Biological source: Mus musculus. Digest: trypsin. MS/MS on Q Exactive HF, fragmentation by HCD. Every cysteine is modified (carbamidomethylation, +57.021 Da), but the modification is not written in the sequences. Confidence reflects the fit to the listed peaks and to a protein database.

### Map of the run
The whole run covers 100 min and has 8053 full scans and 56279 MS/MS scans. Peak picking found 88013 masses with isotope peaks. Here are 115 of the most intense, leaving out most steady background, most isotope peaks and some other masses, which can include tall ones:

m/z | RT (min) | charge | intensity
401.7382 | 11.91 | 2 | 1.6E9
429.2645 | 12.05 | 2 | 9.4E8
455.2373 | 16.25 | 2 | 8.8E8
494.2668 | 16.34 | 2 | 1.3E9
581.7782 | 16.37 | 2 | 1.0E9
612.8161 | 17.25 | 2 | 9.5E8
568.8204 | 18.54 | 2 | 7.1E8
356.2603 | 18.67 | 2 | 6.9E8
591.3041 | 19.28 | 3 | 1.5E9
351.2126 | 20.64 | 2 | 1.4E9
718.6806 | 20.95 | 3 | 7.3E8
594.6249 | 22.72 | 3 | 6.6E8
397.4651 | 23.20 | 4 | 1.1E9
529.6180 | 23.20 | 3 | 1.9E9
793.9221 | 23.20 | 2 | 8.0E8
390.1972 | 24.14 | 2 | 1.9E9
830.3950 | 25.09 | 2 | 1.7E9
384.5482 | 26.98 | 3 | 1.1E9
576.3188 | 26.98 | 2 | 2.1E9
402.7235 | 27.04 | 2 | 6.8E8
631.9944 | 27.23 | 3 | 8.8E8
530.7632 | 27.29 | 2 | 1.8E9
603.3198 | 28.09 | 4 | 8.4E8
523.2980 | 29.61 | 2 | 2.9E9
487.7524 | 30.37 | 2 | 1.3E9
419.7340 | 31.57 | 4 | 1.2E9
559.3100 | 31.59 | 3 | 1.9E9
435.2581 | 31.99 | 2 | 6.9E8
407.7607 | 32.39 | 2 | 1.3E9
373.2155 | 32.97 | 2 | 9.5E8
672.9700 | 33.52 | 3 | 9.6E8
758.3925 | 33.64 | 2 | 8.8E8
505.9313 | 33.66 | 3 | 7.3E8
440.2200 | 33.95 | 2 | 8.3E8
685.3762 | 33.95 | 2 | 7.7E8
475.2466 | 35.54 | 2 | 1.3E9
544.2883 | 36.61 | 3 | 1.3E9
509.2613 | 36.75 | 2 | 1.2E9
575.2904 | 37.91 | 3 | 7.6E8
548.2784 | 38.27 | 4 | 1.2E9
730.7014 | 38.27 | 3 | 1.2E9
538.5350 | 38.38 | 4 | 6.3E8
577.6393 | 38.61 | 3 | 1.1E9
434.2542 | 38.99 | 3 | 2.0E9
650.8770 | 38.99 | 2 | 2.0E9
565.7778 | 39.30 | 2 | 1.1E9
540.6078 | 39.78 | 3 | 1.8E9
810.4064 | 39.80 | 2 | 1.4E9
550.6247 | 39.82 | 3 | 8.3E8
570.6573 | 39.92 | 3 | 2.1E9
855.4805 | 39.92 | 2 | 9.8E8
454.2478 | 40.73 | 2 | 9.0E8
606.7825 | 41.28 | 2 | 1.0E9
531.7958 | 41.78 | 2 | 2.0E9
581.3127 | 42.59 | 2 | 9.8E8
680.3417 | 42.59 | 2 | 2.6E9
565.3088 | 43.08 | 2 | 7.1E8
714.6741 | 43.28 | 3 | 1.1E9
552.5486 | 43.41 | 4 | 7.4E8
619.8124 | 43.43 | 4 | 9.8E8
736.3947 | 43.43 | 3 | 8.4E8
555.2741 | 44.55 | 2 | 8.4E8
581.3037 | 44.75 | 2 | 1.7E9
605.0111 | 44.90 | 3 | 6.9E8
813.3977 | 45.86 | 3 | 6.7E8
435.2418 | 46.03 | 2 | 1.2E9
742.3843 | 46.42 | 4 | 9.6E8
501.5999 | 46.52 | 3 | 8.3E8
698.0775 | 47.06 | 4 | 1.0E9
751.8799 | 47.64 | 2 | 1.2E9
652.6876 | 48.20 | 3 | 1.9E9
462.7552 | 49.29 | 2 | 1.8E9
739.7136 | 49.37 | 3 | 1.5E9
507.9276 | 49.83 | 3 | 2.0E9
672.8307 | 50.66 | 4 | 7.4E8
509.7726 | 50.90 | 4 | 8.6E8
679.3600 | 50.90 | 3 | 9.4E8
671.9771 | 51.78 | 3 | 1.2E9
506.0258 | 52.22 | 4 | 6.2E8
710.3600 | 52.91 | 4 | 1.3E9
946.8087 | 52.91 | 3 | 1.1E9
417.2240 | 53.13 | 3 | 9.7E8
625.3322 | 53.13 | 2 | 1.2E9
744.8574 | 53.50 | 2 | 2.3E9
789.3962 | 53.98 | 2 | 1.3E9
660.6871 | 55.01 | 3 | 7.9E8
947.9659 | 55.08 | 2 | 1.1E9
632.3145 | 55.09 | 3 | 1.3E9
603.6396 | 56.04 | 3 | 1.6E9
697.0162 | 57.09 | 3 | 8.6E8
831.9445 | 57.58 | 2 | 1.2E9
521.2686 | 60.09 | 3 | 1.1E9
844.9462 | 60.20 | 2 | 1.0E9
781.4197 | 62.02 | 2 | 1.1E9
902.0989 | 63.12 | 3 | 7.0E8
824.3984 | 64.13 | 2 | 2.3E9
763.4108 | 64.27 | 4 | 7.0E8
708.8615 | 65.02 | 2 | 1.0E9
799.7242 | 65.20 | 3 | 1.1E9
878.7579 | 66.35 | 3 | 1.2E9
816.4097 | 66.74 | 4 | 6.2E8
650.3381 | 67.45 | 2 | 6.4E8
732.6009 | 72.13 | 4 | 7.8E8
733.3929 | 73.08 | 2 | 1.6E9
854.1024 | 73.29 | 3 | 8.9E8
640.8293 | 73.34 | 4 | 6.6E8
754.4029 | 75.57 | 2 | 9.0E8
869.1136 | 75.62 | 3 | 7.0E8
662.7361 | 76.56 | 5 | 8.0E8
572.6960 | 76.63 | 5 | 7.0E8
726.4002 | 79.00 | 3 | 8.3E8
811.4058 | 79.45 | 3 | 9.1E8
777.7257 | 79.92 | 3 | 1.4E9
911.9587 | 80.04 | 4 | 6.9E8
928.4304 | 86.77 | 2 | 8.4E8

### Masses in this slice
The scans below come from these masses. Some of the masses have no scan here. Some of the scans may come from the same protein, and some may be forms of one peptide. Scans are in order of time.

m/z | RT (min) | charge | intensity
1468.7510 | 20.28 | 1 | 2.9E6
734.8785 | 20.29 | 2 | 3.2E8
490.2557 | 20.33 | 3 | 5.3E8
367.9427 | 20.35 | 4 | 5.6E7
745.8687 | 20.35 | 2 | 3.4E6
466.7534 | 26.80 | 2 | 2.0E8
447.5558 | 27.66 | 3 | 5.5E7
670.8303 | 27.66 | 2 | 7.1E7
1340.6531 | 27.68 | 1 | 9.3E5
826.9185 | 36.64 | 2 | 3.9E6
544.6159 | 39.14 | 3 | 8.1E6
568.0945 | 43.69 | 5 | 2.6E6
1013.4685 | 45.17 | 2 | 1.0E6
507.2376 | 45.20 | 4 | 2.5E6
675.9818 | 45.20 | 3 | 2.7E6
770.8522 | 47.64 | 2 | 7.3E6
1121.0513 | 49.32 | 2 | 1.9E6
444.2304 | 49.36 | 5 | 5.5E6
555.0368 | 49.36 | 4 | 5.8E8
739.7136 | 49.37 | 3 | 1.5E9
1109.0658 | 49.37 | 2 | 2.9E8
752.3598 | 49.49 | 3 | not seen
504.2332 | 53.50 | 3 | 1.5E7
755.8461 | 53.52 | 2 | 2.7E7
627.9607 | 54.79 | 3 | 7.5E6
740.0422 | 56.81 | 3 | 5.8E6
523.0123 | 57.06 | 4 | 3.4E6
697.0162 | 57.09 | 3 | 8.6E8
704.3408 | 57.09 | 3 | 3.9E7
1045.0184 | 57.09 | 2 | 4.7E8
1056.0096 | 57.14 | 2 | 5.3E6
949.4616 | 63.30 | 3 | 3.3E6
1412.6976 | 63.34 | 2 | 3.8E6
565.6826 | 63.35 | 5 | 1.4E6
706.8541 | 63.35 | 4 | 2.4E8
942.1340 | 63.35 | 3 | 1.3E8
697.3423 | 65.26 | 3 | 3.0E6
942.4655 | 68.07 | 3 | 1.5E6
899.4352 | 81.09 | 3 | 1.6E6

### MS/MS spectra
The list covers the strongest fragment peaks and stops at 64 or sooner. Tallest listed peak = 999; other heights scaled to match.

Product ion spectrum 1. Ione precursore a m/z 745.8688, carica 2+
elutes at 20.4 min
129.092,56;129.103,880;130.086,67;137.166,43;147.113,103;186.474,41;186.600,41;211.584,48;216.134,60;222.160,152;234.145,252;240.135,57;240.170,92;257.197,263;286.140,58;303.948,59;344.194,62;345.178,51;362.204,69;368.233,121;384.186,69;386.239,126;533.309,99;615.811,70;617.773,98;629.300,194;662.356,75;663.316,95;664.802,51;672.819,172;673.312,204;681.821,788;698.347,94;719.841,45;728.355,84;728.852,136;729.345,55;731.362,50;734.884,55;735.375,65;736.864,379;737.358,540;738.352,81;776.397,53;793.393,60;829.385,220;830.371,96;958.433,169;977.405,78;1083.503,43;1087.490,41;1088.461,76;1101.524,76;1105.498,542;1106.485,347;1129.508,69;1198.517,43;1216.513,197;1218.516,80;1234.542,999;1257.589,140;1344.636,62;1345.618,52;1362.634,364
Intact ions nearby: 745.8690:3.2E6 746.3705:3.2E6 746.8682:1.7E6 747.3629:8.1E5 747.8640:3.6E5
Assignment: unidentified

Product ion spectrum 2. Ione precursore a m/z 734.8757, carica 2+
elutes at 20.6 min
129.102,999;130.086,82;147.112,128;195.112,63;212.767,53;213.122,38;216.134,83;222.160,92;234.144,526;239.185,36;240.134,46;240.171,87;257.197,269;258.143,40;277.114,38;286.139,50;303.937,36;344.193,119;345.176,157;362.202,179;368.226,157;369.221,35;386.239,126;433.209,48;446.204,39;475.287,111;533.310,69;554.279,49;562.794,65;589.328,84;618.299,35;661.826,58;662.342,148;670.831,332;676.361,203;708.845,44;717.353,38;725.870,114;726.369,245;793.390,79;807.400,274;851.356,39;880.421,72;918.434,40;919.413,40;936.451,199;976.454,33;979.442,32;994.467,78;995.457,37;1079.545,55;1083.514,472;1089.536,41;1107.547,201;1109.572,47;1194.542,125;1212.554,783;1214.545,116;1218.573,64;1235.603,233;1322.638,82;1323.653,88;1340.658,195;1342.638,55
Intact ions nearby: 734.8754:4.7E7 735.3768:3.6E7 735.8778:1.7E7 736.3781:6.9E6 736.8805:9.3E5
Assignment: KKEFEMSNLQSK (0.99)
What each peak is: y1-H2O = 129.102, y10 = 1212.554, y2 = 234.144, y9 = 1083.514, y11++ = 670.831, y7 = 807.400, b2 = 257.197, prec-NH3++ = 726.369, b10 = 1235.603, y6 = 676.361, b9 = 1107.547, y8 = 936.451, y11 = 1340.658, y3 = 362.202, y3-NH3 = 345.176, b3-H2O = 368.226, b5 = 662.342, y1 = 147.112, b3 = 386.239, y10-H2O = 1194.542, y3-H2O = 344.193, prec-H2O++ = 725.870, y4 = 475.287, b11 isotope = 1323.653, b2-NH3 = 240.171, y5 = 589.328, y2-H2O = 216.134, y1-NH3 = 130.086, b11 = 1322.638, b6 = 793.390, b8 = 994.467, b7 = 880.421, b4 = 533.310, b10-NH3 = 1218.573, b11++ = 661.826, b9++ = 554.279, int. KE-H2O = 240.134, b9-H2O = 1089.536, y8-NH3 = 919.413, y8-H2O = 918.434, int. KE = 258.143, int. MSNL = 446.204, b2-H2O = 239.185, b10++ = 618.299, b8-H2O = 976.454

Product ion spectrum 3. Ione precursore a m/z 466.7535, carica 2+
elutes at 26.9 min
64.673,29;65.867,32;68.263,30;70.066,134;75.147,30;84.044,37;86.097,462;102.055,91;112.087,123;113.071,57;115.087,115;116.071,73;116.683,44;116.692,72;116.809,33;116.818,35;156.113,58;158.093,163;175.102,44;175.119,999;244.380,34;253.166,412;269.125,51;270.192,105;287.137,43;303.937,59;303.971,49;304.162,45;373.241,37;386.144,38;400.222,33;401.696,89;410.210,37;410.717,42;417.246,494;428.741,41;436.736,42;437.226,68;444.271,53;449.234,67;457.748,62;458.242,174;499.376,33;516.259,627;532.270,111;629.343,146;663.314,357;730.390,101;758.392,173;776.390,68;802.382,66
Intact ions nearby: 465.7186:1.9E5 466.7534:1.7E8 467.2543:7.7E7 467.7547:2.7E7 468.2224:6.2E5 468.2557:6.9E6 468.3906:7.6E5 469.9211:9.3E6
Assignment: LRMDLER (0.50); else IRMDLER (0.50)
What each peak is for the first candidate: y1 = 175.119, b4 = 516.259, y3 = 417.246, imm L/I = 86.097, b2-NH3 = 253.166, y5 = 663.314, prec-NH3++ = 458.242, b6 = 758.392, y1-NH3 = 158.093, b5 = 629.343, imm R-NH3 = 112.087, y4 = 532.270, b2 = 270.192, a6 = 730.390, imm E = 102.055, y6-NH3++ = 401.696, y6-NH3 = 802.382, prec-H2O++ = 457.748, y2 = 304.162, y2-NH3 = 287.137, y6++ = 410.210, imm E-H2O = 84.044, a3 = 373.241, y3-NH3 = 400.222

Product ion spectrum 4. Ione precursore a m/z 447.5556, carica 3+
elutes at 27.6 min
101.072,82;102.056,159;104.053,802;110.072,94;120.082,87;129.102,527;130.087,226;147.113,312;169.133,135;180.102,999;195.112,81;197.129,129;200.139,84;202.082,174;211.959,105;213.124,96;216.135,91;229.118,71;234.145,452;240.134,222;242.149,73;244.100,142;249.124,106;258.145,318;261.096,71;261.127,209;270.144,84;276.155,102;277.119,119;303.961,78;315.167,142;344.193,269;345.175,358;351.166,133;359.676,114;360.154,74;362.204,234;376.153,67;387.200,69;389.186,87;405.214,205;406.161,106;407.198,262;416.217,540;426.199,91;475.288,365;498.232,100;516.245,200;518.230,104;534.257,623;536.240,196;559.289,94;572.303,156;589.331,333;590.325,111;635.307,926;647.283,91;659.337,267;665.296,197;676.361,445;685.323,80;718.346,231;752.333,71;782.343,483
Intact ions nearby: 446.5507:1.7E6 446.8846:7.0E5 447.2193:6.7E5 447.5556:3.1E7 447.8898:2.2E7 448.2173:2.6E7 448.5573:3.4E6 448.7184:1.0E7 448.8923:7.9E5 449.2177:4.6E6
Relative to scan 2, this peptide measures about 128.09 Da lighter. The peaks in common include that scan's y1, y2, y3, y4, y5 and y6. Shifted by that mass: scan 2's b3 to 258.145 (b2 here), b4 to 405.214 (b3 here), b5 to 534.257 (b4 here), b6 to 665.296 (b5 here), b7 to 752.333 (b6 here).
Assignment: KEFEMSNLQSK (0.99)
What each peak is: imm M = 104.053, b4 = 534.257, y1-H2O = 129.102, y2 = 234.145, y6 = 676.361, y4 = 475.288, y3-NH3 = 345.175, y5 = 589.331, b2 = 258.145, y1 = 147.113, y3-H2O = 344.193, y6-NH3 = 659.337, y3 = 362.204, y1-NH3 = 130.087, b2-H2O = 240.134, b3 = 405.214, b4-H2O = 516.245, b5 = 665.296, int. SN = 202.082, imm E = 102.056, y5-NH3 = 572.303, int. SNL = 315.167, int. EF = 277.119, int. EF-CO = 249.124, int. EFE = 406.161, y2-H2O = 216.135, b5-H2O = 647.283, imm F = 120.082, imm Q = 101.072, int. LQ = 242.149, b6 = 752.333, b3-H2O = 387.200
Likely co-fragmented peptide: LM[+15.9949]VEMEK, charge 2, m/z 448.22; its peaks: b2 = 261.127, y2 = 276.155, y3 = 407.198, y4 = 536.240, y5 = 635.307, y6 = 782.343

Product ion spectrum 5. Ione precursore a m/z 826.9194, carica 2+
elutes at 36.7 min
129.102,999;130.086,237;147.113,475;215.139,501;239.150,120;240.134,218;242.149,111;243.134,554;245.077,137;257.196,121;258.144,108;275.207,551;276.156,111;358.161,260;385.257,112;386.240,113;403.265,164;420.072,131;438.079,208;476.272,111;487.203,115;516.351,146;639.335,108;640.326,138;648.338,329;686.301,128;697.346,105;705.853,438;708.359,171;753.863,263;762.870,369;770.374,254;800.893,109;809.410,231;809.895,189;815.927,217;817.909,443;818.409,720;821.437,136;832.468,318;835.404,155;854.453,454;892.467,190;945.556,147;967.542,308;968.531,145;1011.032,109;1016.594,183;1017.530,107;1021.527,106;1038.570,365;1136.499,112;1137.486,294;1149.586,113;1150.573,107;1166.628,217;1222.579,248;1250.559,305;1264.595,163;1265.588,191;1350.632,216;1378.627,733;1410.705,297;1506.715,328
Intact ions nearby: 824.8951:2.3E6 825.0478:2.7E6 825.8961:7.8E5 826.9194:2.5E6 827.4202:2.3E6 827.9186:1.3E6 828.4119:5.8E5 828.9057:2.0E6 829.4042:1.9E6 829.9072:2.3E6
Assignment: no peptide assigned

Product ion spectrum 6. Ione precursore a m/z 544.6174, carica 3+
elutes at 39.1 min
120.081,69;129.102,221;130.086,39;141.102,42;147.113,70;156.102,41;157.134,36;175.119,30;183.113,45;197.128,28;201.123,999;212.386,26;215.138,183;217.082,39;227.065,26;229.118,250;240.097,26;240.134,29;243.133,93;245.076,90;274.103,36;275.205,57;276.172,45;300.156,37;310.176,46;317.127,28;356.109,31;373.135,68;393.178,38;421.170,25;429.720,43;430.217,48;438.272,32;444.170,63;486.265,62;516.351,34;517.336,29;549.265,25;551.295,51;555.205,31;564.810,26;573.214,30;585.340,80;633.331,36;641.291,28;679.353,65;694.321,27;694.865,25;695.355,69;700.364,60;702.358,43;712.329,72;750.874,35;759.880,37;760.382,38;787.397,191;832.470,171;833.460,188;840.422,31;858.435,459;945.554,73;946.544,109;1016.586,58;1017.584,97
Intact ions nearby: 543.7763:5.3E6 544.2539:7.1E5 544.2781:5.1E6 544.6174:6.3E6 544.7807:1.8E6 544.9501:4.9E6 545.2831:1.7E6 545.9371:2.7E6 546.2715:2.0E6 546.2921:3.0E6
Assignment: IEDEQ[+0.9840]ALGMQLQKK (0.60); else IEDEQALGMQ[+0.9840]LQKK (0.15); else IEDEQALGMQLQ[+0.9840]KK (0.15); else IEDEQALGMQLQKK as its M+1 isotope (0.10)
What each peak is for the first candidate: y1-H2O = 129.102, a2 = 215.138, y7 = 832.470, b2 = 243.133, y8 = 945.554, y1 = 147.113, y12++ = 695.355, y9 = 1016.586, y2 = 275.205, y1-NH3 = 130.086, y13++ isotope = 760.382, y13++ = 759.880, y13-H2O++ = 750.874, y4 = 516.351, y10-NH3++ = 564.810

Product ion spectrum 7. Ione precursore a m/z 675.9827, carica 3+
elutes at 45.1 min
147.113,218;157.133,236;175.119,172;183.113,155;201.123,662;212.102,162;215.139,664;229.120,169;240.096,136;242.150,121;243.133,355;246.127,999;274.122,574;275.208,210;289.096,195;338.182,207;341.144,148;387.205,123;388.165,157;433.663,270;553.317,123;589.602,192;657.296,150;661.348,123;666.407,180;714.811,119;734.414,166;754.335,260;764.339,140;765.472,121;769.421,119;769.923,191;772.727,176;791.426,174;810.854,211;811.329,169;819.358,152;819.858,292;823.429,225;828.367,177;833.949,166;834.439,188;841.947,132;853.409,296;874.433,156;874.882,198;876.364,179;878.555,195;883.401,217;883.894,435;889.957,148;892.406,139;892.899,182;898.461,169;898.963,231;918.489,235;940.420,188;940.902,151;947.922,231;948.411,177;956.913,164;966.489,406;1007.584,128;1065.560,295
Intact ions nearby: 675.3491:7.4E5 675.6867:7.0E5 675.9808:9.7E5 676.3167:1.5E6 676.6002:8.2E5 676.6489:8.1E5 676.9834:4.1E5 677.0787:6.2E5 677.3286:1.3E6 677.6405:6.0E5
Assignment: LEQQVDDLEGSLEQEKK + a potassium ion in place of a proton (+37.956 Da) (site open) (0.90)
What each peak is: a2 = 215.139, y15-NH3++ = 883.894, b2 = 243.133, y14-NH3++ = 819.858, y8 = 918.489, y16-H2O++ = 947.922, y1 = 147.113, y15-H2O++ = 883.401, y2 = 275.208, b16++ = 940.420, y15++ isotope = 892.899, y14++ = 828.367, y16-NH3++ = 948.411, y16++ = 956.913, y11++ = 657.296, y13++ = 764.339, y15++ = 892.406, y5 = 661.348, y12++ = 714.811

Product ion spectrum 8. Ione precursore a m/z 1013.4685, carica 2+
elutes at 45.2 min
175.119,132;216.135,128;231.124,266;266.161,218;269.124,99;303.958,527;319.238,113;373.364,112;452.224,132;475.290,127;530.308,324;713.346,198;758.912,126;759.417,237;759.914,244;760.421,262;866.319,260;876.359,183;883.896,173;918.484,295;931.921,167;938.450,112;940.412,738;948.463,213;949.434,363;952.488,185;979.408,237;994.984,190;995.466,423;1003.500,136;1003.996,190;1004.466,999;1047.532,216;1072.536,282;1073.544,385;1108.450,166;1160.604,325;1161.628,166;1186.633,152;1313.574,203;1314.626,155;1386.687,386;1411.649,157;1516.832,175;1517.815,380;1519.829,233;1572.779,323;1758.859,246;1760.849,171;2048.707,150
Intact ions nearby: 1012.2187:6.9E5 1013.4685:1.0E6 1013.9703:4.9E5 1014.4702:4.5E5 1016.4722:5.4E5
Assignment: LEQQVDDLEGSLEQEKK + a calcium ion in place of two protons (+37.947 Da) (site open) (0.40); else other (0.60)
What each peak is: prec-H2O++ = 1004.466, b16++ = 940.412, y10 = 1160.604, y8 = 918.484, b7 = 866.319, b8 = 979.408, y9 = 1047.532, y11 = 1313.574, b6 = 713.346, y15-NH3++ = 883.896, b9 = 1108.450

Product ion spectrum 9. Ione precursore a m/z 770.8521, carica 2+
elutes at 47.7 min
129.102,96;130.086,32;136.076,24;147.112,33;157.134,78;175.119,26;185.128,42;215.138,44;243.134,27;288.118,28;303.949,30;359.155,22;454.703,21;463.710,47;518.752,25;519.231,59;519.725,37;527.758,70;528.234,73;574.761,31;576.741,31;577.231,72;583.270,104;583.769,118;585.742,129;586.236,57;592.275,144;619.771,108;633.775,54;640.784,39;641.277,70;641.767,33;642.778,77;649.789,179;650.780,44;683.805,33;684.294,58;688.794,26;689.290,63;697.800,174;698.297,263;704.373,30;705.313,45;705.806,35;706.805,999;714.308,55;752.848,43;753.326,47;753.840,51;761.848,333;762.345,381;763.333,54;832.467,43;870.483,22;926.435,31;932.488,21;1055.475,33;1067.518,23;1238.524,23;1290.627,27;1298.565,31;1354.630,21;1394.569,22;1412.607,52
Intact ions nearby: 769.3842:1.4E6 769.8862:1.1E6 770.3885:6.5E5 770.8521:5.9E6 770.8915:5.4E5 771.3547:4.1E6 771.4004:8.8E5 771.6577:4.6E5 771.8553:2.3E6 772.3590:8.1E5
Assignment: no confident match

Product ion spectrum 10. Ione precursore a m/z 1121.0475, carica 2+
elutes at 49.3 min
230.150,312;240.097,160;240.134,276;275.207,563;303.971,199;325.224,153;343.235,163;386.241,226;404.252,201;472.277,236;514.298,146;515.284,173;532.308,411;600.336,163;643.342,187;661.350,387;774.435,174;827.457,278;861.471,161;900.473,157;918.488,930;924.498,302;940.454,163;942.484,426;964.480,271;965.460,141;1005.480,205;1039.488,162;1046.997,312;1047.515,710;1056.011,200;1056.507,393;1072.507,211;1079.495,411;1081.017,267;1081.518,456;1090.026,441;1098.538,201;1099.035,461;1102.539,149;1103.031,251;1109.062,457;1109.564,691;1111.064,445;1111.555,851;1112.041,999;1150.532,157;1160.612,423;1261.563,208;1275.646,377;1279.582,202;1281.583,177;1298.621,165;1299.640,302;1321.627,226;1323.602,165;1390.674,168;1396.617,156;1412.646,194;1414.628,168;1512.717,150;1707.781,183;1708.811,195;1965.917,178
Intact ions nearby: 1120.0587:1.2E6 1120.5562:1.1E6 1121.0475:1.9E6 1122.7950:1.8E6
Assignment: none found

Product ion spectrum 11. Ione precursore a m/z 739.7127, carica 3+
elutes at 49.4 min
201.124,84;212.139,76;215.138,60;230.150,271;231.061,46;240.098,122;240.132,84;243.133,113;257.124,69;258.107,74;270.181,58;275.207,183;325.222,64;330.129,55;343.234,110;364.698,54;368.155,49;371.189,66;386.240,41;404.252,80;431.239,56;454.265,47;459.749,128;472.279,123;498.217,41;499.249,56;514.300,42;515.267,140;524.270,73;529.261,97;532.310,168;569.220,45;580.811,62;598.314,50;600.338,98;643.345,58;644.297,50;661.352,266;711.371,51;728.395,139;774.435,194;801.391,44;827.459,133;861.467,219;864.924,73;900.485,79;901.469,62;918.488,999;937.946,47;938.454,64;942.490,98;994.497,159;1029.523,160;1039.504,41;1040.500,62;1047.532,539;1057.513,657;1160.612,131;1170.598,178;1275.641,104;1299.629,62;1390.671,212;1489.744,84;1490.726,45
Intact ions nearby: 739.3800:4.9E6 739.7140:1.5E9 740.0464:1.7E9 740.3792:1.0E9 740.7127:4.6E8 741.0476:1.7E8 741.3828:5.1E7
Compared with scan 7, this peptide measures about 191.19 Da heavier. The peaks in common include that scan's y2, y5 and y8.
Assignment: TKLEQQVDDLEGSLEQEKK (0.99)
What each peak is: y8 = 918.488, b9 = 1057.513, y9 = 1047.532, b2 = 230.150, y5 = 661.352, y7 = 861.467, y12 = 1390.671, y6 = 774.435, y2 = 275.207, b10 = 1170.598, y4 = 532.310, y9-H2O = 1029.523, y17++ = 994.497, y9-H2O++ = 515.267, b6 = 728.395, b7 = 827.459, y10 = 1160.612, y8++ = 459.749, b4 = 472.279, int. EQ-H2O = 240.098, int. LE = 243.133, b3 = 343.234, y11 = 1275.641, b8 = 942.490, b5 = 600.338, b9++ = 529.261, int. SL = 201.124, y13 = 1489.744, y3 = 404.252, y8-H2O = 900.485, b2-H2O = 212.139, int. EQ = 258.107, y15-NH3++ = 864.924, y9++ = 524.270, int. QQ = 257.124, int. LEQ = 371.189, b3-H2O = 325.222, y16++ isotope = 938.454, y8-NH3 = 901.469, b11 = 1299.629, y10++ = 580.811, b9-NH3 = 1040.500, int. LE-CO = 215.138, y5-H2O = 643.345, y7++ = 431.239, int. LEQQ = 499.249, int. VDD = 330.129, b6++ = 364.698, b6-NH3 = 711.371, b4-H2O = 454.265, y16++ = 937.946, int. DD = 231.061, y4-H2O = 514.300, y3-H2O = 386.240, b9-H2O = 1039.504

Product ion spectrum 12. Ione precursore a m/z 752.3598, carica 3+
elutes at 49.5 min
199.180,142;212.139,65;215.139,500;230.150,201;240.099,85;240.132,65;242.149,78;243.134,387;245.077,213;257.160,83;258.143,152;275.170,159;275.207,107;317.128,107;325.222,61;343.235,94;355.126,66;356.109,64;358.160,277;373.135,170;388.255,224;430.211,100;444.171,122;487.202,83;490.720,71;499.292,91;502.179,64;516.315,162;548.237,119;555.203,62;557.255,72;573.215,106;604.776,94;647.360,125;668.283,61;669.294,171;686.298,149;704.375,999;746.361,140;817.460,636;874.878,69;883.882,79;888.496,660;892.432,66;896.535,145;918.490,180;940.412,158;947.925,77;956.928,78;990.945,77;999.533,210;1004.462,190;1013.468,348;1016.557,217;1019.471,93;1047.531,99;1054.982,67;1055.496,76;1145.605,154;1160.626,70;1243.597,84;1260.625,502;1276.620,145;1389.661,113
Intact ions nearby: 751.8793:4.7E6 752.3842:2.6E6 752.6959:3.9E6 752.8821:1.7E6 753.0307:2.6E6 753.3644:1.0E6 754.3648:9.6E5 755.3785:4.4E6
Assignment: TKLEQQVDDLEGSLEQEKK and a calcium ion in place of two protons (+37.947 Da), position not fixed by the fragments (0.40); else other (0.60)
What each peak is: y17++ = 1013.468, int. DLE = 358.160, b2 = 230.150, y17-H2O++ = 1004.462, y8 = 918.490, b11++ = 669.294, y4-NH3++ = 258.143, prec-H2O+++ = 746.361, b9++ = 548.237, y2 = 275.207, y9 = 1047.531, b10++ = 604.776, b3 = 343.235, y16++ = 956.928, b17++ = 990.945, y16-H2O++ = 947.925, b8++ = 490.720, y10 = 1160.626, b18++ = 1054.982, b2-H2O = 212.139, b3-H2O = 325.222

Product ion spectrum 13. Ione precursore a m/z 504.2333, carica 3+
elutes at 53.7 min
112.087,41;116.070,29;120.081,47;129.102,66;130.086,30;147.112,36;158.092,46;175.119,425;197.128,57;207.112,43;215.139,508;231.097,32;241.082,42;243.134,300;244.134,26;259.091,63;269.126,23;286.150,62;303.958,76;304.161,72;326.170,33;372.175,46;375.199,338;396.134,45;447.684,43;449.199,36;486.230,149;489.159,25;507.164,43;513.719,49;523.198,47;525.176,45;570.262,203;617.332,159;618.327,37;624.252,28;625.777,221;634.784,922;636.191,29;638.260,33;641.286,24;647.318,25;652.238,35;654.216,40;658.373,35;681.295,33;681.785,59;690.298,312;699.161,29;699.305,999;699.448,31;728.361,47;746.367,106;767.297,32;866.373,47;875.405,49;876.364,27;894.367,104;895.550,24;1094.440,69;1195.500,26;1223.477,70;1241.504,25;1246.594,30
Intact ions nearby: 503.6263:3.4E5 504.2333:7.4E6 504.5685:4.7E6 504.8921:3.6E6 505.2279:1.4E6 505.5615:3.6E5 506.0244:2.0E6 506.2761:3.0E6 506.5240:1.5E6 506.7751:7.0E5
Assignment: IEELEEEIEAER plus a sodium ion in place of a proton (+21.982 Da), site not determined (0.45); else IEELEEELEAER plus a sodium ion in place of a proton (+21.982 Da), site not determined (0.45)
What each peak is for the first candidate: y11++ = 699.305, y10++ = 634.784, a2 = 215.139, y1 = 175.119, y3 = 375.199, y11-H2O++ = 690.298, b2 = 243.134, y10-H2O++ = 625.777, y9++ = 570.262, y4-H2O = 486.230, b7 = 894.367, y2 = 304.161, int. EE = 259.091, y2-H2O = 286.150, y8++ = 513.719, a7 = 866.373, int. LEEE[+21.9819] = 523.198, y1-NH3 = 158.092, b3 = 372.175, int. EE-H2O = 241.082, imm R-NH3 = 112.087, y7++ = 449.199, int. EE-CO = 231.097, b7-H2O = 876.364

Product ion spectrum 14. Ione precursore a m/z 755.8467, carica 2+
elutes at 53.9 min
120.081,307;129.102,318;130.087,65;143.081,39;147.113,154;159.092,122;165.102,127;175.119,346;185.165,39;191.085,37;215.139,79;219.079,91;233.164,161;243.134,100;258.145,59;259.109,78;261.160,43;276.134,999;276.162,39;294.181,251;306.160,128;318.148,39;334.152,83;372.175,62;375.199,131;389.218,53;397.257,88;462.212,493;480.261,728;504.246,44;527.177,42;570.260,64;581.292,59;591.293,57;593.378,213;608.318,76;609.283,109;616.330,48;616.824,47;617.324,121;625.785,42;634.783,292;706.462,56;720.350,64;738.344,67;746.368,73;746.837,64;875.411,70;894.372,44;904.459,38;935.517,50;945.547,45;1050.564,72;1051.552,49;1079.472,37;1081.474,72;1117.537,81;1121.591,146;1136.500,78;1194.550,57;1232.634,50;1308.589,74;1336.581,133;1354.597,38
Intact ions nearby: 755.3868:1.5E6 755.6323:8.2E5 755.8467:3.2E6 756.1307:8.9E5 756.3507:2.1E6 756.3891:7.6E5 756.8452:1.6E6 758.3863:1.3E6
Assignment: no peptide assigned

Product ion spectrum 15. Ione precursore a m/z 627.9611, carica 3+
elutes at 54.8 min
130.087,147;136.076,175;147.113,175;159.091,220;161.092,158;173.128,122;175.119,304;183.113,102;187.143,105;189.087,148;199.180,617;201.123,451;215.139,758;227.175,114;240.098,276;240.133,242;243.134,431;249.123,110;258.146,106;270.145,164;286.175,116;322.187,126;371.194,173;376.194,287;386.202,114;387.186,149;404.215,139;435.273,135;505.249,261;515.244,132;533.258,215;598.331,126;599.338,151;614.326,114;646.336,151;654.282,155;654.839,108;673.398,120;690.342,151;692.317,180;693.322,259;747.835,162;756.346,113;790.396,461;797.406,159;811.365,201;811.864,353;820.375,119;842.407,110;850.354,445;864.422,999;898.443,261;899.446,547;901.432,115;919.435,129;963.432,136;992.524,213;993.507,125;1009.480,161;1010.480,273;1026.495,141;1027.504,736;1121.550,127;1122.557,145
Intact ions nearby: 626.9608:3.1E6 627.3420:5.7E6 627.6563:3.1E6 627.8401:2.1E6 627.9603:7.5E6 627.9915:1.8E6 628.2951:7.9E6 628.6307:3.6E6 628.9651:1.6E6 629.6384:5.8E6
Assignment: no reliable match

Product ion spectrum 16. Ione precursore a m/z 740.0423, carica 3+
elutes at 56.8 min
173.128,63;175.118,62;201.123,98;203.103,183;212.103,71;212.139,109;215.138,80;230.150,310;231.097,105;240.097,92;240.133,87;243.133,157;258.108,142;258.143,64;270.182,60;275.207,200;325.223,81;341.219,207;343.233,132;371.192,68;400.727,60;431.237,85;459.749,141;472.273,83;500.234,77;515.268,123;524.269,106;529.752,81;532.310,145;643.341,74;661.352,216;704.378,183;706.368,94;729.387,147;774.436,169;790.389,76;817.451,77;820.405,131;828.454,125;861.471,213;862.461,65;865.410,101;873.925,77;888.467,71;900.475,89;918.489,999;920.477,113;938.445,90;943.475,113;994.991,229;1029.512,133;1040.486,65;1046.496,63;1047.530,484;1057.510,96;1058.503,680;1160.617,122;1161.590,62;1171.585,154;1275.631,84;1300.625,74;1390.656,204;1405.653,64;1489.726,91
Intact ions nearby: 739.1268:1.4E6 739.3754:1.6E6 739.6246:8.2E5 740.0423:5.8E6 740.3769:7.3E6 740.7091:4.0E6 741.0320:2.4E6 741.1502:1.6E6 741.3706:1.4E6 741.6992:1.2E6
Relative to scan 11, this peptide measures about 0.99 Da heavier. Shared peaks include scan 11's y8, y8++, y9, y9++, y10, y11, y12 and y13. Moved by the same mass, divided by the ion's charge: scan 11's b6 to 729.387, b7 to 828.454, b8 to 943.475, b9 to 1058.503, b9++ to 529.752.
Assignment: TKLEQ[+0.9840]QVDDLEGSLEQEKK (0.50); else TKLEQQ[+0.9840]VDDLEGSLEQEKK (0.50)
What each peak is for the first candidate: y8 = 918.489, b9 = 1058.503, y9 = 1047.530, b2 = 230.150, y17++ = 994.991, y5 = 661.352, y7 = 861.471, y12 = 1390.656, y2 = 275.207, y6 = 774.436, int. LE = 243.133, b10 = 1171.585, b6 = 729.387, y4 = 532.310, int. Q[+0.9840]Q = 258.108, y8++ = 459.749, y9-H2O = 1029.512, b3 = 343.233, b7 = 828.454, y9-H2O++ = 515.268, y10 = 1160.617, b8 = 943.475, b2-H2O = 212.139, y9++ = 524.269, y15-NH3++ = 865.410, int. SL = 201.123, y13 = 1489.726, y16++ = 938.445, y8-H2O = 900.475, y7++ = 431.237, y11 = 1275.631, b4 = 472.273, b3-H2O = 325.223, b9++ = 529.752, int. LE-CO = 215.138, y15++ = 873.925, int. LEQ[+0.9840]Q = 500.234, b11 = 1300.625, y5-H2O = 643.341, int. LEQ = 371.192, b9-H2O = 1040.486, y4-NH3++ = 258.143, int. SL-CO = 173.128

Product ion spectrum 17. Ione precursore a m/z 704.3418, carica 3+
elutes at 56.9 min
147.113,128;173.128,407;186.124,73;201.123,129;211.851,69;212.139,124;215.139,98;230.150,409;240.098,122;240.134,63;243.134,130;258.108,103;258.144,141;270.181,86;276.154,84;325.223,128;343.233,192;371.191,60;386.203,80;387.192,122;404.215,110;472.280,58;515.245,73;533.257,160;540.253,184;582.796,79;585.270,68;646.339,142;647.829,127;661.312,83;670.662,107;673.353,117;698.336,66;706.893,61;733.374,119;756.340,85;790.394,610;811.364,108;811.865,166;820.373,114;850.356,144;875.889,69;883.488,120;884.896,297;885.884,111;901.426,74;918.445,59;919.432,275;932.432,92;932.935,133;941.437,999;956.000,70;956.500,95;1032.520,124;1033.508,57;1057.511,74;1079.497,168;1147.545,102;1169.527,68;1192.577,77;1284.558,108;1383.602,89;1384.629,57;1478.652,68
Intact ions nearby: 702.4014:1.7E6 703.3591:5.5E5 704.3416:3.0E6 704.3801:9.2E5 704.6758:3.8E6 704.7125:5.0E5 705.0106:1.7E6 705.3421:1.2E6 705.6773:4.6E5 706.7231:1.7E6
Against scan 11, the neutral mass is about 106.11 Da lighter. The peaks in common include scan 11's b2, b3 and b4. Shifted by that mass, divided by the ion's charge: scan 11's y11 to 1169.527 (y10 here), y12 to 1284.558 (y11 here), y16++ to 884.896 (y15++ here), y17++ to 941.437 (y16++ here).
Assignment: TKLEQQVDDLEGSLEQEK and a sodium ion in place of a proton (+21.982 Da), position not fixed by the fragments (0.90)
What each peak is: y16++ = 941.437, y7 = 790.394, b2 = 230.150, int. SL-CO = 173.128, y15++ = 884.896, y8 = 919.432, b3 = 343.233, b9++ = 540.253, b9 = 1079.497, y14-NH3++ = 811.865, y4 = 533.257, y5 = 646.339, y2-H2O = 258.144, y16-NH3++ = 932.935, int. LE = 243.134, int. SL = 201.123, y1 = 147.113, b3-H2O = 325.223, b2-H2O = 212.139, y9 = 1032.520, y3-NH3 = 387.192, int. EQ-H2O = 240.098, y6 = 733.374, y14++ = 820.373, y3 = 404.215, y11 = 1284.558, y14-H2O++ = 811.364, y17+++ = 670.662, int. EQ = 258.108, int. LE-CO = 215.139, y16-H2O++ = 932.432, y13++ = 756.340, y2 = 276.154, b11++ = 661.312, y3-H2O = 386.203, b10 = 1192.577, y8-H2O = 901.426, y4-H2O = 515.245, y15-H2O++ = 875.889, y10 = 1169.527, y10++ = 585.270, prec-H2O+++ = 698.336, int. LEQ = 371.191, b16++ = 918.445, b4 = 472.280

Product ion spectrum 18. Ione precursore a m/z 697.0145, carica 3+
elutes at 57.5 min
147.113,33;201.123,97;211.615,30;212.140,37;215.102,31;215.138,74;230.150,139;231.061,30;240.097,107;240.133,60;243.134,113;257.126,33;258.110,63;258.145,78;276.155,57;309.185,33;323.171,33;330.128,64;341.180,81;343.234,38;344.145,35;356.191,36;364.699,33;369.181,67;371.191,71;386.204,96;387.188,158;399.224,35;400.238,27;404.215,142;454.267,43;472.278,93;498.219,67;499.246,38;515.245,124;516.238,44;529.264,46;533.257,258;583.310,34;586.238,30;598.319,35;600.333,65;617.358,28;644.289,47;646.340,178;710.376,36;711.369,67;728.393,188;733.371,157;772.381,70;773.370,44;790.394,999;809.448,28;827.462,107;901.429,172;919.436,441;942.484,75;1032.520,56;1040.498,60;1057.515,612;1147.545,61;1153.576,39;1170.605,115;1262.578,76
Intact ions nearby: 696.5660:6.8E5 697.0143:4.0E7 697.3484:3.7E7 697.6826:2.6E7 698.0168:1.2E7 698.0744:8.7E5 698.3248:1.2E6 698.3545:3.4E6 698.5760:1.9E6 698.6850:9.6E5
Against scan 17, this peptide measures about 21.98 Da lighter. The peaks in common include that scan's y2, y3, y4, y5, y6, y7, y8 and y9. Shifted by that mass, divided by the ion's charge: that scan's b9 to 1057.515, b9++ to 529.264, b10 to 1170.605, y10 to 1147.545, y11 to 1262.578.
Assignment: TKLEQQVDDLEGSLEQEK (0.99)
What each peak is: y7 = 790.394, b9 = 1057.515, y8 = 919.436, y4 = 533.257, b6 = 728.393, y5 = 646.340, y8-H2O = 901.429, y3-NH3 = 387.188, y6 = 733.371, y3 = 404.215, b2 = 230.150, y4-H2O = 515.245, b10 = 1170.605, int. LE = 243.134, int. EQ-H2O = 240.097, b7 = 827.462, int. SL = 201.123, y3-H2O = 386.204, b4 = 472.278, y2-H2O = 258.145, y11 = 1262.578, b8 = 942.484, int. LE-CO = 215.138, int. LEQ = 371.191, y7-H2O = 772.381, b6-NH3 = 711.369, b5 = 600.333, int. VDD = 330.128, int. EQ = 258.110, y10 = 1147.545, b9-NH3 = 1040.498, y2 = 276.155, y9 = 1032.520, b9++ = 529.264, y7-NH3 = 773.370, b4-H2O = 454.267, b10-NH3 = 1153.576, b3 = 343.234, b2-H2O = 212.140, b6-NH3++ = 356.191, b6-H2O = 710.376, int. DDL = 344.145, b5-NH3 = 583.310, b6++ = 364.699, y1 = 147.113, int. QQ = 257.126, int. VD = 215.102, int. DD = 231.061, b7-H2O = 809.448

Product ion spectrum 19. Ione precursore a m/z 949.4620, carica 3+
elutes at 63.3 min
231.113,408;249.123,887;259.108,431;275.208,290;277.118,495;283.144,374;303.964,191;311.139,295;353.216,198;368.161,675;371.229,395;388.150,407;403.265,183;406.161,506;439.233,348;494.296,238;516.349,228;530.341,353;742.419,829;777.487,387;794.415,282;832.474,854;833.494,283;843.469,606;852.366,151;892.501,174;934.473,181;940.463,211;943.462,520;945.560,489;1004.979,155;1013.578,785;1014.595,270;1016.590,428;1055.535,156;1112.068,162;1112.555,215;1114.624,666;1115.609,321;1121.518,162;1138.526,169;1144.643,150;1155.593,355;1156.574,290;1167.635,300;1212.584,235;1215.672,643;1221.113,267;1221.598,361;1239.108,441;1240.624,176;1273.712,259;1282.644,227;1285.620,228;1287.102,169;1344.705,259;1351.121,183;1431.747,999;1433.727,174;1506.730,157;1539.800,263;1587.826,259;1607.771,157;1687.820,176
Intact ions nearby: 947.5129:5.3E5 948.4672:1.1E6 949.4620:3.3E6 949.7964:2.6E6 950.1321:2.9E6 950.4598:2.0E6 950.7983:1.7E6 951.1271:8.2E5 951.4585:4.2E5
Assignment: EFEMSNLQSKIEDEQALGMQLQKK + a sodium ion in place of a proton (+21.982 Da) (site open) (0.90)
What each peak is: a2 = 249.123, y7 = 832.474, prec-H2O+++ = 943.462, b3 = 406.161, b2 = 277.118, y8 = 945.560, b2-H2O = 259.108, y9 = 1016.590, b3-H2O = 388.150, y20++ = 1155.593, y2 = 275.208, y21++ = 1221.113, y11 = 1273.712, y21-NH3++ = 1212.584, y22++ = 1285.620, y4 = 516.349, y3 = 403.265, y16++ = 934.473, y19++ = 1112.068, y10 = 1144.643

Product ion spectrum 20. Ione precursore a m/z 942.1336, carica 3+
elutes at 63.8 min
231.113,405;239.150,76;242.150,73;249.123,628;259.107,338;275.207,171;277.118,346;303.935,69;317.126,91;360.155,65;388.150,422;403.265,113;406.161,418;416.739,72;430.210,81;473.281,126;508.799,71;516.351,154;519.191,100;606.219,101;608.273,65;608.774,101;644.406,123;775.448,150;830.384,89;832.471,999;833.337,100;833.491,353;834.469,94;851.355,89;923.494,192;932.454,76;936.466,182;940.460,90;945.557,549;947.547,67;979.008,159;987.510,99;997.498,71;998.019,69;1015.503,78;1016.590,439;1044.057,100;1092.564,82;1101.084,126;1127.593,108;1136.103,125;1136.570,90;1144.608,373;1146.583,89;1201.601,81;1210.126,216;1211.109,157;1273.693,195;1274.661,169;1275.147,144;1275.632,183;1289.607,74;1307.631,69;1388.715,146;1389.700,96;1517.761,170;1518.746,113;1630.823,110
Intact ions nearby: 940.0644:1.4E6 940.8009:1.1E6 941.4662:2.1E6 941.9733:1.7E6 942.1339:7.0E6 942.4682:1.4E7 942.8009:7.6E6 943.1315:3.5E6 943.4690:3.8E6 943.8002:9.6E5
Against scan 19, the neutral mass is about 21.99 Da lighter. Recurring here: that scan's b3, y2, y3, y4, y7, y8, y9 and y11. Moved by the same mass, divided by the ion's charge: scan 19's y16++ to 923.494, y19++ to 1101.084, y20++ to 1144.608, y21++ to 1210.126.
Assignment: EFEMSNLQSKIEDEQALGMQLQKK (0.99)
What each peak is: y7 = 832.471, a2 = 249.123, y8 = 945.557, y9 = 1016.590, b3-H2O = 388.150, b3 = 406.161, y20++ = 1144.608, b2 = 277.118, b2-H2O = 259.107, y21++ = 1210.126, y11 = 1273.693, y16++ = 923.494, prec-NH3+++ = 936.466, y2 = 275.207, y13 = 1517.761, y17-NH3++ = 979.008, y4 = 516.351, y6 = 775.448, y12 = 1388.715, y8++ = 473.281, y19++ = 1101.084, y5 = 644.406, y3 = 403.265, b5-H2O = 606.219, b4-H2O = 519.191, y18++ = 1044.057, y17++ = 987.510, int. GMQ = 317.126, b7 = 851.355, y19-NH3++ = 1092.564, y21-NH3++ = 1201.601, int. LGMQ = 430.210, b11-H2O = 1289.607, int. LQ = 242.150, y7++ = 416.739, y9++ = 508.799, b11 = 1307.631

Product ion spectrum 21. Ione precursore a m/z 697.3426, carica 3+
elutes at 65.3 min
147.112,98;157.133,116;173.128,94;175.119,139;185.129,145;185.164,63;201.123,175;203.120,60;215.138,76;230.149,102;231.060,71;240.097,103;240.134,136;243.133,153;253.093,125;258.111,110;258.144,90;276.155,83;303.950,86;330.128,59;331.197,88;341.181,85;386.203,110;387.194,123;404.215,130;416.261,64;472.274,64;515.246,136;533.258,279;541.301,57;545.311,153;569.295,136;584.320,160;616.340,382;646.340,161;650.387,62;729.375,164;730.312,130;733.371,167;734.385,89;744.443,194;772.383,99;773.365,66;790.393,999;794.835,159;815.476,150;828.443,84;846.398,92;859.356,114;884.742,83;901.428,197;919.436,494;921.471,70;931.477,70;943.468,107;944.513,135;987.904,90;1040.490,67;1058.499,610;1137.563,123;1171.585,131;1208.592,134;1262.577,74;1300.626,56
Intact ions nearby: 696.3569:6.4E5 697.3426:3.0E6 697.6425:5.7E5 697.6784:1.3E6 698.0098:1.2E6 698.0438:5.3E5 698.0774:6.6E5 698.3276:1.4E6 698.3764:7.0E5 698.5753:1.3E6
Relative to scan 18, the neutral mass is about 0.98 Da heavier. Shared peaks include scan 18's y2, y3, y4, y5, y6, y7, y8 and y11. Moved by the same mass: scan 18's b6 to 729.375, b7 to 828.443, b8 to 943.468, b9 to 1058.499, b10 to 1171.585.
Assignment: TKLEQQ[+0.9840]VDDLEGSLEQEK (0.55); else TKLEQ[+0.9840]QVDDLEGSLEQEK (0.45)
What each peak is for the first candidate: y7 = 790.393, b9 = 1058.499, y8 = 919.436, y4 = 533.258, y8-H2O = 901.428, int. SL = 201.123, y6 = 733.371, b6 = 729.375, y5 = 646.340, int. LE = 243.133, y4-H2O = 515.246, b10 = 1171.585, y3 = 404.215, y3-H2O = 386.203, b8 = 943.468, b2 = 230.149, y7-H2O = 772.383, y1 = 147.112, int. SL-CO = 173.128, y2-H2O = 258.144, b7 = 828.443, y2 = 276.155, int. LE-CO = 215.138, y11 = 1262.577, int. DD = 231.060, b9-H2O = 1040.490, y7-NH3 = 773.365, b4 = 472.274, int. VDD = 330.128, b11 = 1300.626

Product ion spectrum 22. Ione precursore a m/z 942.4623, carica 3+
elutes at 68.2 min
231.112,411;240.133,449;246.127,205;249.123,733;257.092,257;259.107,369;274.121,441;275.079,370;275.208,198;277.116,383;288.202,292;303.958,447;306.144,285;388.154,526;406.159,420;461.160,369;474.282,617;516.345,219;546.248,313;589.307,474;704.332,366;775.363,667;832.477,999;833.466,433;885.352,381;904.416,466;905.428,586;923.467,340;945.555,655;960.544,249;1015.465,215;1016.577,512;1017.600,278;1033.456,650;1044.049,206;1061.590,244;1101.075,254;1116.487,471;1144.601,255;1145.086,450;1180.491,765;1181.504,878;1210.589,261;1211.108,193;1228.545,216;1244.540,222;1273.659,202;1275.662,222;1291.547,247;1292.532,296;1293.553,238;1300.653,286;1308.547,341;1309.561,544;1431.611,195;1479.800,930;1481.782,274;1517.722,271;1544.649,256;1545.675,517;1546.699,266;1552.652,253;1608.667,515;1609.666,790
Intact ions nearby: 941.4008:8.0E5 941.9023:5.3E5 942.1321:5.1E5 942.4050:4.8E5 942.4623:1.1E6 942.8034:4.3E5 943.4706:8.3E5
Relative to scan 20, the neutral mass is about 0.99 Da heavier. Shared peaks include scan 20's b2, b3, y2, y4, y7, y8, y9 and y18++. Moved by the same mass, divided by the ion's charge: scan 20's y20++ to 1145.086.
Assignment: EFEMSN[+0.9840]LQSKIEDEQALGMQLQKK (0.55); else EFEMSNLQSKIEDEQALGMQLQKK as its M+1 isotope (0.25); else other (0.20)
What each peak is for the first candidate: y7 = 832.477, a2 = 249.123, y8 = 945.555, b3-H2O = 388.154, y9 = 1016.577, y20++ = 1145.086, b3 = 406.159, b2 = 277.116, b2-H2O = 259.107, y16++ = 923.467, y21++ = 1210.589, b13 = 1552.652, y4 = 516.345, y18++ = 1044.049, y2 = 275.208

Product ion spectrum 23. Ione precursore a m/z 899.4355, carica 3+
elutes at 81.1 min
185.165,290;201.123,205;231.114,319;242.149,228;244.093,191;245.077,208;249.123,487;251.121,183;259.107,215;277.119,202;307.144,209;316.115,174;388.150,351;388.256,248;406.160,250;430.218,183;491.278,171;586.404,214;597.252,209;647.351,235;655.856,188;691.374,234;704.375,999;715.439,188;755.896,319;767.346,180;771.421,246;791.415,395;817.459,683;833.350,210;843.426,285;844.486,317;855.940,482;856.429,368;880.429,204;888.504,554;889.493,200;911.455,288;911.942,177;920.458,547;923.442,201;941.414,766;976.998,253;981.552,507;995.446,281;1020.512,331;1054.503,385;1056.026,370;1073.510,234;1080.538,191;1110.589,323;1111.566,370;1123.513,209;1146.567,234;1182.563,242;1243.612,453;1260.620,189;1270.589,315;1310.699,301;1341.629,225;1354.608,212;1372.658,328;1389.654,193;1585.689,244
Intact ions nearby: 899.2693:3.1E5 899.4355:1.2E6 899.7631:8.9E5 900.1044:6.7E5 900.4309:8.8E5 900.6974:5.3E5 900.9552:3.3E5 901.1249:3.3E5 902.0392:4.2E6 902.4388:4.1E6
Relative to scan 20, the neutral mass is about 128.09 Da lighter. Shared peaks include scan 20's b2 and b3. Moved by the same mass: that scan's y4 to 388.256 (y3 here), y6 to 647.351 (y5 here), y7 to 704.375 (y6 here), y8 to 817.459 (y7 here), y9 to 888.504 (y8 here).
Assignment: EFEMSNLQSKIEDEQALGMQLQK (0.90)
What each peak is: y6 = 704.375, y7 = 817.459, y8 = 888.504, a2 = 249.123, y11-NH3 = 1243.612, b3-H2O = 388.150, y12-NH3 = 1372.658, b3 = 406.160, y3 = 388.256, y5 = 647.351, int. ALG = 242.149, b2-H2O = 259.107, b7-H2O = 833.350, b2 = 277.119, y12 = 1389.654, y19++ = 1080.538, y11 = 1260.620, b13-H2O++ = 767.346
Likely co-fragmented peptide: LVDEAFQDLMTEVCK, charge 2, m/z 899.43; its peaks: y2 = 307.144, y7 = 880.429, y8 = 995.446, y9 = 1123.513, y13 = 1585.689

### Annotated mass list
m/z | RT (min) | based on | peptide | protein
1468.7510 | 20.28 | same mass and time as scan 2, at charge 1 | KKEFEMSNLQSK | Myh4 (or a close relative)
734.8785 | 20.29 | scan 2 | KKEFEMSNLQSK | Myh4 (or a close relative)
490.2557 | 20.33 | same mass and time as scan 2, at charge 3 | KKEFEMSNLQSK | Myh4 (or a close relative)
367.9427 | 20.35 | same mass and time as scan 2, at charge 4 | KKEFEMSNLQSK | Myh4 (or a close relative)
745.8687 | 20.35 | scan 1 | unlabelled | -
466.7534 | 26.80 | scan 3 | LRMDLER (I or L uncertain) | Myh4 (or a close relative)
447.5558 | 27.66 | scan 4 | KEFEMSNLQSK | Myh4 (or a close relative)
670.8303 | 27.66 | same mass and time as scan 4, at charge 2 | KEFEMSNLQSK | Myh4 (or a close relative)
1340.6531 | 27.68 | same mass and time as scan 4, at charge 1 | KEFEMSNLQSK | Myh4 (or a close relative)
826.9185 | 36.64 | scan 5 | unlabelled | -
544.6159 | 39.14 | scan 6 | IEDEQ[+0.9840]ALGMQLQKK (modification uncertain) | Myh4 (or a close relative)
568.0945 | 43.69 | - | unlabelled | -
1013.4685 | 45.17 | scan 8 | LEQQVDDLEGSLEQEKK plus a calcium ion in place of two protons (+37.947 Da), site not determined (only a guess) | Myh4 (or a close relative), if the peptide is right
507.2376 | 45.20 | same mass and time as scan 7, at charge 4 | LEQQVDDLEGSLEQEKK + a potassium ion in place of a proton (+37.956 Da) (site open) | Myh4 (or a close relative)
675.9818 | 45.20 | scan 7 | LEQQVDDLEGSLEQEKK with a potassium ion in place of a proton (+37.956 Da); the site is not settled | Myh4 (or a close relative)
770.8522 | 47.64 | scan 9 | unlabelled | -
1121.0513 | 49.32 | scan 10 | unlabelled | -
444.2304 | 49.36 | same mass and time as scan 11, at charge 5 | TKLEQQVDDLEGSLEQEKK | Myh4 (or a close relative)
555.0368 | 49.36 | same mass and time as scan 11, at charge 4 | TKLEQQVDDLEGSLEQEKK | Myh4 (or a close relative)
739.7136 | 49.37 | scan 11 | TKLEQQVDDLEGSLEQEKK | Myh4 (or a close relative)
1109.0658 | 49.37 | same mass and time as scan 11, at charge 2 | TKLEQQVDDLEGSLEQEKK | Myh4 (or a close relative)
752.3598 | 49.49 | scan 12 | TKLEQQVDDLEGSLEQEKK with a calcium ion in place of two protons (+37.947 Da); the site is not settled (only a guess) | Myh4 (or a close relative), if the peptide is right
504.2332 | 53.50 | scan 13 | IEELEEEIEAER plus a sodium ion in place of a proton (+21.982 Da), site not determined (I or L uncertain) | Myh4 (or a close relative)
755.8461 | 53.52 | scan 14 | unlabelled | -
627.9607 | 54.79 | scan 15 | unlabelled | -
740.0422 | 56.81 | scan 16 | TKLEQ[+0.9840]QVDDLEGSLEQEKK (site uncertain) | Myh4 (or a close relative)
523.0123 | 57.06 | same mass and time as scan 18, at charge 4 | TKLEQQVDDLEGSLEQEK | Myh4 (or a close relative)
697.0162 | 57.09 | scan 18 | TKLEQQVDDLEGSLEQEK | Myh4 (or a close relative)
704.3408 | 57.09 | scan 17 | TKLEQQVDDLEGSLEQEK, carrying a sodium ion in place of a proton (+21.982 Da) at an undetermined site | Myh4 (or a close relative)
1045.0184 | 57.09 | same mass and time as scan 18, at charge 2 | TKLEQQVDDLEGSLEQEK | Myh4 (or a close relative)
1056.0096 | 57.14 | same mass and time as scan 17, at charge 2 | TKLEQQVDDLEGSLEQEK with a sodium ion in place of a proton (+21.982 Da); the site is not settled | Myh4 (or a close relative)
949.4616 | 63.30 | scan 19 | EFEMSNLQSKIEDEQALGMQLQKK and a sodium ion in place of a proton (+21.982 Da), position not fixed by the fragments | Myh4 (or a close relative)
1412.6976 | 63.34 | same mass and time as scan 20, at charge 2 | EFEMSNLQSKIEDEQALGMQLQKK | Myh4 (or a close relative)
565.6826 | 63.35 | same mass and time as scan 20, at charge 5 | EFEMSNLQSKIEDEQALGMQLQKK | Myh4 (or a close relative)
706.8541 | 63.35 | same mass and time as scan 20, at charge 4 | EFEMSNLQSKIEDEQALGMQLQKK | Myh4 (or a close relative)
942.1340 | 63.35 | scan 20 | EFEMSNLQSKIEDEQALGMQLQKK | Myh4 (or a close relative)
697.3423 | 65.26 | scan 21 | TKLEQQ[+0.9840]VDDLEGSLEQEK (site uncertain) | Myh4 (or a close relative)
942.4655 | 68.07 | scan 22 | EFEMSN[+0.9840]LQSKIEDEQALGMQLQKK (uncertain) | Myh4 (or a close relative), if the peptide is right
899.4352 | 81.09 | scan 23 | EFEMSNLQSKIEDEQALGMQLQK | Myh4 (or a close relative)

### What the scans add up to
- Scans 2, 3, 4, 6, 7, 11, 13, 16, 17, 18, 19, 20, 21 and 23: 10 peptides of Myosin-4 (Myh4, Q5SX39). These scans cover residues 1029-1054, 1086-1111 and 1119-1130 of its 1939 residues. Each could also come from a close relative. Scans 8, 12 and 22 may belong here too.